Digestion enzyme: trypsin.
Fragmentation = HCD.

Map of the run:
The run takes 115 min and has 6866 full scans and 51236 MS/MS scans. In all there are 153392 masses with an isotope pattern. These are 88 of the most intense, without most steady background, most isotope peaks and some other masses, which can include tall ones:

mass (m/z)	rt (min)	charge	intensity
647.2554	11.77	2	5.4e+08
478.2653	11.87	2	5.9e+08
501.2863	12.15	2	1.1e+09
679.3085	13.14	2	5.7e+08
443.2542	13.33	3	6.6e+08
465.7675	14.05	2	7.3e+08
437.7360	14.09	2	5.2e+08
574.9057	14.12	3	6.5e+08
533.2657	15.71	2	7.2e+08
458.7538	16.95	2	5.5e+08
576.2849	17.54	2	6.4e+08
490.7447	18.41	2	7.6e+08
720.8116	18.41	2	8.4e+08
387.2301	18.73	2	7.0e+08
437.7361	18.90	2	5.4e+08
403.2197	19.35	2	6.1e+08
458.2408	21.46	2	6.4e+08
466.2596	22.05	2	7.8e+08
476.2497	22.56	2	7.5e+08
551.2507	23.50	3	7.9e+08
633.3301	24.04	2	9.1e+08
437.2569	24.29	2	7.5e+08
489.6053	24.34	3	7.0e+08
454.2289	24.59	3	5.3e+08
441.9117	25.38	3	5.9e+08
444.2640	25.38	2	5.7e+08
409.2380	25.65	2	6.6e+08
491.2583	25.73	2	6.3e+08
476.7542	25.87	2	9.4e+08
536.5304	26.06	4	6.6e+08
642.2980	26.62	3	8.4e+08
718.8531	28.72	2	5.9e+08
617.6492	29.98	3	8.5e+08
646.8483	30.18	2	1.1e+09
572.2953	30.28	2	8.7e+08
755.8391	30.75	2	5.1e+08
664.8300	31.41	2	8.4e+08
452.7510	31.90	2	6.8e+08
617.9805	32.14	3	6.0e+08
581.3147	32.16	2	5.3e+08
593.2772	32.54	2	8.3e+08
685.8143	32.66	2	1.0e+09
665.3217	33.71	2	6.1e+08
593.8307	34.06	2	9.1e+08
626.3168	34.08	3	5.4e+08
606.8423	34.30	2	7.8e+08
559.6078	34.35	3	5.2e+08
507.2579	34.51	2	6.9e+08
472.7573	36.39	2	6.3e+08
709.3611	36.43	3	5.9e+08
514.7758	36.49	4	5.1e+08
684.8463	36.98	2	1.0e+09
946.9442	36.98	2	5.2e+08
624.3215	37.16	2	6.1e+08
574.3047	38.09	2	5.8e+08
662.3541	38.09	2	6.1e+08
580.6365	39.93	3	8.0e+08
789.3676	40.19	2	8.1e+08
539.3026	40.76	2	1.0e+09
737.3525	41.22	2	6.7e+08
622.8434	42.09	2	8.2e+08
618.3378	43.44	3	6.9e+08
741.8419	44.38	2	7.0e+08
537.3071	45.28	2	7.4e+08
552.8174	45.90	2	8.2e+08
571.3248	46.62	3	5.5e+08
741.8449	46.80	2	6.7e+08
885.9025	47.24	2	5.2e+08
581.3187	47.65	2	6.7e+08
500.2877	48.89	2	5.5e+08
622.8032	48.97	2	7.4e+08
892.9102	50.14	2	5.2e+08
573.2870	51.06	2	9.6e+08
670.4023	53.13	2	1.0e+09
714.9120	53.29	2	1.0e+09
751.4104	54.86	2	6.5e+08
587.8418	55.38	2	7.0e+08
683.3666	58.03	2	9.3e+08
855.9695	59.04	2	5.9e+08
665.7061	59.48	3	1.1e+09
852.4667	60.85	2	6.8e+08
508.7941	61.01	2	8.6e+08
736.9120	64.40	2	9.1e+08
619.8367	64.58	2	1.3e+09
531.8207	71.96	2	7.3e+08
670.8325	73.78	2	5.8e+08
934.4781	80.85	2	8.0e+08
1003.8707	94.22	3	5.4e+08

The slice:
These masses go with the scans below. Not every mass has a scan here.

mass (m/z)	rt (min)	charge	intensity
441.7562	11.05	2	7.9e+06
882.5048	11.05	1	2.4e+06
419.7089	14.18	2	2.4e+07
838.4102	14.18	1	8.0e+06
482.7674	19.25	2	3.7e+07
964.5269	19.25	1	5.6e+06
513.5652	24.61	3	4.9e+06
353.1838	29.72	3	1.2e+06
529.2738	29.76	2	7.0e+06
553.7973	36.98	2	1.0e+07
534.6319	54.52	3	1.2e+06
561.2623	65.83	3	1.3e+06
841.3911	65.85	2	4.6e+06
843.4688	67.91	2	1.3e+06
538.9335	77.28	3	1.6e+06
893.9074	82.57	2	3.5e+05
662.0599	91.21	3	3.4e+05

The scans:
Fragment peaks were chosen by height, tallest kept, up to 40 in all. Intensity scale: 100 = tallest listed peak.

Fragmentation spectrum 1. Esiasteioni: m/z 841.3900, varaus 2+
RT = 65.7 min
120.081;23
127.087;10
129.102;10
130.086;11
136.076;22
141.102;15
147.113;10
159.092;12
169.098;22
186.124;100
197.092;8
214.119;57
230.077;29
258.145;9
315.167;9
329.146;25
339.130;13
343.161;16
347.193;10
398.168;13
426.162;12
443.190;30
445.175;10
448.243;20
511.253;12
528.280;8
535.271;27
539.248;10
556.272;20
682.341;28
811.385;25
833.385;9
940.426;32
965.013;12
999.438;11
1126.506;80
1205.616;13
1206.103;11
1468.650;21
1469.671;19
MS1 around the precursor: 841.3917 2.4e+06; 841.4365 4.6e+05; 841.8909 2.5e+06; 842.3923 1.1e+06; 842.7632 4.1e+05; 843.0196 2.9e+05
Peak assignments:
m/z 120.081: imm F
m/z 129.102: y1-H2O
m/z 130.086: y1-NH3
m/z 147.113: y1
m/z 159.092: imm W
m/z 186.124: a2
m/z 197.092: b2-NH3
m/z 214.119: b2
m/z 230.077: DN internal
m/z 258.145: y2-H2O
m/z 329.146: b3
m/z 343.161: DNI internal
m/z 347.193: y3
m/z 426.162: b4-NH3
m/z 443.190: b4
m/z 445.175: WEE internal
m/z 448.243: y4
m/z 528.280: a5
m/z 535.271: y5
m/z 539.248: b5-NH3
m/z 556.272: b5
m/z 682.341: y6
m/z 811.385: y7
m/z 940.426: y8
m/z 1126.506: y9
m/z 1468.650: y12
Best hit: NVDNIWEEFSTAEK
Posterior probability: 99%

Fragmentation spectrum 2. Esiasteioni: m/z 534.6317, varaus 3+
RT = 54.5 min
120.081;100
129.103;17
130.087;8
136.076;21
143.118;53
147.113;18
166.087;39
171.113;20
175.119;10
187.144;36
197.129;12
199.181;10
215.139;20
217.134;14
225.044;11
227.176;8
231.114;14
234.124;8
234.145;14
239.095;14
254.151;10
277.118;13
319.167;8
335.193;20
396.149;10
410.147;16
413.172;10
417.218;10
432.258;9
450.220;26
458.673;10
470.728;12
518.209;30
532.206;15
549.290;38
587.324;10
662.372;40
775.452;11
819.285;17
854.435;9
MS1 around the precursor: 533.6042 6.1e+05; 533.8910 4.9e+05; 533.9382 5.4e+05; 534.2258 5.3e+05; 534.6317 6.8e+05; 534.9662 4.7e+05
Peak assignments:
m/z 129.103: y1-H2O
m/z 130.087: y1-NH3
m/z 143.118: a2
m/z 147.113: y1
m/z 171.113: b2
m/z 234.145: y2
m/z 254.151: b3-H2O
m/z 335.193: y3
m/z 450.220: y4
m/z 549.290: y5
m/z 662.372: y6
m/z 775.452: y7
Best hit: GITLQANELLVDTSK
Posterior probability: 99%

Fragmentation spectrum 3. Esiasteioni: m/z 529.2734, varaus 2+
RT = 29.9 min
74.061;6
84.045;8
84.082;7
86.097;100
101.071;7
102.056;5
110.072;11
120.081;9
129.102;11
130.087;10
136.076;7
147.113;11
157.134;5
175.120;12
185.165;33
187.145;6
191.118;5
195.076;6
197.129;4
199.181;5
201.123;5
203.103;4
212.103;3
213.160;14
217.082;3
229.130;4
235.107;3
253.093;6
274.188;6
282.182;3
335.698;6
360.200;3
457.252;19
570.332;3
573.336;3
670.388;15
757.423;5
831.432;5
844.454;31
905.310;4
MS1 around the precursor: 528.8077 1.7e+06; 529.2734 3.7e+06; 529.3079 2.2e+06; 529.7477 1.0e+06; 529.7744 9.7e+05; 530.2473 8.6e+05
Peak assignments:
m/z 84.082: imm K-NH3
m/z 86.097: imm L/I
m/z 110.072: imm H
m/z 129.102: y1-H2O
m/z 130.087: y1-NH3
m/z 147.113: y1
m/z 253.093: b2
Best hit: DHDIVLSMK
Posterior probability: 90%
Probable co-eluting peptide: VLSSPGLEVR (2+, m/z 528.81): y1 175.120, b2 213.160, y2 274.188, y5 573.336, y6 670.388, y7 757.423, y8 844.454

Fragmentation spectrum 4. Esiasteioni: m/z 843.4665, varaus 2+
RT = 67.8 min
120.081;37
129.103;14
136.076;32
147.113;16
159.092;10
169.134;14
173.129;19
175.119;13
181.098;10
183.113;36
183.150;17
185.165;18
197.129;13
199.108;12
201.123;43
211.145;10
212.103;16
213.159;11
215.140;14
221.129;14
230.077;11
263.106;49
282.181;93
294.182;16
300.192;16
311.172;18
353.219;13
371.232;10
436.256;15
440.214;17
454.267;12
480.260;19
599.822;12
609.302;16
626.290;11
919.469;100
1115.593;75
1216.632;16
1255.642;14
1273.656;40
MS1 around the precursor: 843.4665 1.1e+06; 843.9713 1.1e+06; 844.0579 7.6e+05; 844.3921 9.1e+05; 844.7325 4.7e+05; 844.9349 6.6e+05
Peak assignments:
m/z 120.081: imm F
m/z 129.103: y1-H2O
m/z 147.113: y1
m/z 159.092: imm W
m/z 169.134: PV-CO internal
m/z 173.129: a2
m/z 181.098: TP-H2O internal
m/z 183.113: b2-H2O
m/z 185.165: VI-CO internal
m/z 197.129: PV internal
m/z 199.108: TP internal
m/z 201.123: b2
m/z 212.103: PN internal
m/z 213.159: VI internal
m/z 282.181: b3-H2O
m/z 294.182: y2
m/z 300.192: b3
m/z 311.172: VPN internal
m/z 371.232: TVIG internal
m/z 440.214: PNVE internal
m/z 480.260: y3
m/z 599.822: y10-H2O 2+
m/z 609.302: y4
m/z 626.290: PNVEW internal
m/z 919.469: y7
m/z 1115.593: y9
m/z 1216.632: y10
m/z 1255.642: y11-H2O
m/z 1273.656: y11
Best hit: VTVIGTPVPNVEWFK
Posterior probability: 99%

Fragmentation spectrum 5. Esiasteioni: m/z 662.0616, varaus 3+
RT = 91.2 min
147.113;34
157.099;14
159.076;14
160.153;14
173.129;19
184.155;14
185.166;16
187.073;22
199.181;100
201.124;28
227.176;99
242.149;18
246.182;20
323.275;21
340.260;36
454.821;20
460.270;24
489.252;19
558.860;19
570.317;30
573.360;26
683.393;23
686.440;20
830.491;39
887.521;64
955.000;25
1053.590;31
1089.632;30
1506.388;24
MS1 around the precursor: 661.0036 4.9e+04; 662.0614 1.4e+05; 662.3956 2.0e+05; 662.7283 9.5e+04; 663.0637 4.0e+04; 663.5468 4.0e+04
Peak assignments:
m/z 147.113: y1
m/z 159.076: TG internal
m/z 173.129: y3 2+
m/z 199.181: a2
m/z 201.124: VT internal
m/z 227.176: b2
m/z 246.182: y2
m/z 340.260: b3
m/z 460.270: y4
m/z 573.360: y5
m/z 686.440: y6
m/z 830.491: y8
m/z 887.521: y9
m/z 1089.632: y11
Best hit: LILIEDVVTTGGSILDVVK
Posterior probability: 99%

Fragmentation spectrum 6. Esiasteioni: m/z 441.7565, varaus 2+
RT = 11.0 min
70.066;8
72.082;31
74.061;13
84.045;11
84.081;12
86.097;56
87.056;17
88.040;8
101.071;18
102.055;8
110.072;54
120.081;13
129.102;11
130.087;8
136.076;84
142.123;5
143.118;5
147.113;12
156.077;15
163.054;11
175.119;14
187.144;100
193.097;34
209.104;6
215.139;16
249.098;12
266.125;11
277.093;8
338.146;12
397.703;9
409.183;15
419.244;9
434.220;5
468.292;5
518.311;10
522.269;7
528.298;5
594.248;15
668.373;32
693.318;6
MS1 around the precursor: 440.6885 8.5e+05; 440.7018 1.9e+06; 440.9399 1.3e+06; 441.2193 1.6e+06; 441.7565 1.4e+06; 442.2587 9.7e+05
Peak assignments:
m/z 74.061: a1
m/z 84.045: imm E-H2O
m/z 84.081: imm K-NH3
m/z 86.097: imm L/I
m/z 102.055: imm E
m/z 110.072: imm H
m/z 129.102: y1-H2O
m/z 130.087: y1-NH3
m/z 147.113: y1
m/z 187.144: a2
m/z 209.104: HA internal
m/z 215.139: b2
m/z 338.146: AEH internal
m/z 409.183: AEHA internal
m/z 468.292: y4
m/z 668.373: y6
Best hit: TIAEHALK
Posterior probability: 90%

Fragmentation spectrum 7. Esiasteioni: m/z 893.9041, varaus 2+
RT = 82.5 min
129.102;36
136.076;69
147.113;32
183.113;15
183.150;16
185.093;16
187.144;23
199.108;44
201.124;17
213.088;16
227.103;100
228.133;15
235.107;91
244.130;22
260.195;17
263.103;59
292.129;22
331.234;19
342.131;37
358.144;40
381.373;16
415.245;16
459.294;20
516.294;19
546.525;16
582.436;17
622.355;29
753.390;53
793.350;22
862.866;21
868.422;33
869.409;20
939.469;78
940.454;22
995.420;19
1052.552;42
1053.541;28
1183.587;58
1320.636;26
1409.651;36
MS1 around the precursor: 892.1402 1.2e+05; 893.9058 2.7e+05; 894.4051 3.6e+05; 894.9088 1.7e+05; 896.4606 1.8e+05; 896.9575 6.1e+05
Peak assignments:
m/z 129.102: y1-H2O
m/z 136.076: imm Y
m/z 147.113: y1
m/z 185.093: DP-CO internal
m/z 199.108: PE-CO internal
m/z 213.088: DP internal
m/z 227.103: PE internal
m/z 235.107: a2
m/z 260.195: y2
m/z 263.103: b2
m/z 292.129: YQ internal
m/z 331.234: y3
m/z 342.131: DPE internal
m/z 358.144: PEM internal
m/z 459.294: y4
m/z 622.355: y5
m/z 753.390: y6
m/z 868.422: y7
m/z 939.469: y8
m/z 1052.552: y9
m/z 1183.587: y10
Best hit: DFDPEMLADMYQAIK
Posterior probability: 99%

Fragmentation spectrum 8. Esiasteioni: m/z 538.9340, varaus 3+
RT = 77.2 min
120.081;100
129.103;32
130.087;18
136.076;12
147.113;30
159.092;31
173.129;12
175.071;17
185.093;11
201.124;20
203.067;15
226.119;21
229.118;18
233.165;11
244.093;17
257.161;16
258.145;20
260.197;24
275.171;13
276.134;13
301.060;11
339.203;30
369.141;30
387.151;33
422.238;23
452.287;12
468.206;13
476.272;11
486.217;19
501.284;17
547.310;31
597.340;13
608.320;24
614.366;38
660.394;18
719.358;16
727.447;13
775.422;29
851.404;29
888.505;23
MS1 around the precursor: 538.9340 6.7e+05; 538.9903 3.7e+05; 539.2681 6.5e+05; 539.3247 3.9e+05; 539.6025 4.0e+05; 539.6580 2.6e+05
Peak assignments:
m/z 120.081: imm F
m/z 129.103: y1-H2O
m/z 130.087: y1-NH3
m/z 147.113: y1
m/z 159.092: imm W
m/z 173.129: TV-CO internal
m/z 175.071: a2
m/z 201.124: TV internal
m/z 203.067: b2
m/z 229.118: LD internal
m/z 244.093: DQ internal
m/z 257.161: y2-H2O
m/z 258.145: y2-NH3
m/z 275.171: y2
m/z 276.134: FQ internal
m/z 387.151: b4-H2O
m/z 422.238: y3
m/z 486.217: b5-H2O
m/z 608.320: y4
m/z 719.358: y5-NH3
m/z 851.404: y6
Best hit: DSTTVFLDQWFQK
Posterior probability: 99%
Probable co-eluting peptide: KFPQLILDLATDLK (3+, m/z 538.99): y2 260.197, y4 476.272, b4 501.284, y5 547.310, b5 614.366, y6 660.394, b6 727.447, y7 775.422, y8 888.505

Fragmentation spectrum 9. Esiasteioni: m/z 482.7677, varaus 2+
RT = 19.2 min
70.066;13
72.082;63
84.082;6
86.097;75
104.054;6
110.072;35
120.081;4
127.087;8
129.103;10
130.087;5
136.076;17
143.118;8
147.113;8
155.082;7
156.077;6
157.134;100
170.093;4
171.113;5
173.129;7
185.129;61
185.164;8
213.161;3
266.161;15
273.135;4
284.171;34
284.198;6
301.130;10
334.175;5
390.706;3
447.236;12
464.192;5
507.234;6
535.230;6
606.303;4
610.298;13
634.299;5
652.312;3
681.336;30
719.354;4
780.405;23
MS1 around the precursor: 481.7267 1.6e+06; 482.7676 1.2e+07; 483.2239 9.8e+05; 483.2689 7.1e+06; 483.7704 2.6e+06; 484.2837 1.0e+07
Peak assignments:
m/z 72.082: imm V
m/z 84.082: imm K-NH3
m/z 86.097: imm L/I
m/z 110.072: imm H
m/z 129.103: y1-H2O
m/z 130.087: y1-NH3
m/z 136.076: imm Y
m/z 143.118: VA-CO internal
m/z 147.113: y1
m/z 157.134: a2
m/z 171.113: VA internal
m/z 185.129: b2
m/z 185.164: LV-CO internal
m/z 213.161: LV internal
m/z 266.161: y2-H2O
m/z 273.135: YH-CO internal
m/z 284.171: y2
m/z 284.198: b3
m/z 301.130: YH internal
m/z 334.175: VAY internal
m/z 390.706: y6 2+
m/z 447.236: y3
m/z 464.192: YYH internal
m/z 535.230: AYYH internal
m/z 610.298: y4
m/z 681.336: y5
m/z 780.405: y6
Best hit: ALVAYYHK
Posterior probability: 99%

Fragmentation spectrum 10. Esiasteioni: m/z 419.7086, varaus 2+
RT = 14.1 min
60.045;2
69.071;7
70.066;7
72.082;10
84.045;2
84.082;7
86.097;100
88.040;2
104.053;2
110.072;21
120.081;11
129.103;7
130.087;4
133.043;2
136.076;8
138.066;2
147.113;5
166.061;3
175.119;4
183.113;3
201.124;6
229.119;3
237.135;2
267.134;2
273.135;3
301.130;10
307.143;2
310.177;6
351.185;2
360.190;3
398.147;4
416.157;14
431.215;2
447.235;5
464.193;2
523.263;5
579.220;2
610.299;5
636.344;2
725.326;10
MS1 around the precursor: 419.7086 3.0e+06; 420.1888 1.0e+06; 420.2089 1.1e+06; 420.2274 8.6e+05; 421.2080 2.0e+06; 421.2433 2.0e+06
Peak assignments:
m/z 60.045: a1
m/z 84.045: imm Q-NH3
m/z 86.097: imm L/I
m/z 88.040: imm D
m/z 136.076: imm Y
m/z 175.119: y1
m/z 201.124: DI-CO internal
m/z 229.119: DI internal
m/z 523.263: y4
m/z 636.344: y5
Best hit: SDIGQYR
Posterior probability: 95%

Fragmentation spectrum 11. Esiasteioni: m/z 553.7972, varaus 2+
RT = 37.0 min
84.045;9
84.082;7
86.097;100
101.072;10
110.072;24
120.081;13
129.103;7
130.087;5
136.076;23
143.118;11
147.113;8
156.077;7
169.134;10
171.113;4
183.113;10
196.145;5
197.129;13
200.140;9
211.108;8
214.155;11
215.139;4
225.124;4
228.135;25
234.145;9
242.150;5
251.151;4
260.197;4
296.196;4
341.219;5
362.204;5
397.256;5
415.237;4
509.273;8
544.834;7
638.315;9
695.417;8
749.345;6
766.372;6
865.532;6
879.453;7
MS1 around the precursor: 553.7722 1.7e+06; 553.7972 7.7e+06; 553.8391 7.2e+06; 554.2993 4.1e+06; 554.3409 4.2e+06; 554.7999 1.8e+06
Peak assignments:
m/z 84.045: imm E-H2O
m/z 84.082: imm K-NH3
m/z 86.097: imm L/I
m/z 101.072: imm Q
m/z 120.081: imm F
m/z 129.103: y1-H2O
m/z 130.087: y1-NH3
m/z 147.113: y1
m/z 200.140: a2
m/z 211.108: b2-NH3
m/z 214.155: LQ-CO internal
m/z 228.135: b2
m/z 234.145: y2
m/z 242.150: LQ internal
m/z 341.219: b3
m/z 362.204: y3
m/z 509.273: y4
m/z 638.315: y5
m/z 749.345: y6-NH3
m/z 766.372: y6
m/z 879.453: y7
Best hit: LNLQEFQSK
Posterior probability: 99%

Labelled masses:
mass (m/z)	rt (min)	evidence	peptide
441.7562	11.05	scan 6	TIAEHALK
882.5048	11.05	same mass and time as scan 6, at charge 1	TIAEHALK
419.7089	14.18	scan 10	SDIGQYR
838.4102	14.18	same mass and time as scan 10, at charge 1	SDIGQYR
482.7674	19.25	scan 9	ALVAYYHK
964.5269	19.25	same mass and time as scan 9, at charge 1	ALVAYYHK
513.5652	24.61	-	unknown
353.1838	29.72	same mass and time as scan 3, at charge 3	DHDIVLSMK
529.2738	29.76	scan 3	DHDIVLSMK
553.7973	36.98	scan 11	LNLQEFQSK
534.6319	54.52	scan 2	GITLQANELLVDTSK
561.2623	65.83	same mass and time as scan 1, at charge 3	NVDNIWEEFSTAEK
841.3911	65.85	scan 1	NVDNIWEEFSTAEK
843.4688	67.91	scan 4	VTVIGTPVPNVEWFK
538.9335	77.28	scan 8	DSTTVFLDQWFQK
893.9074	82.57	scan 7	DFDPEMLADMYQAIK
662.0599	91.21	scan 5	LILIEDVVTTGGSILDVVK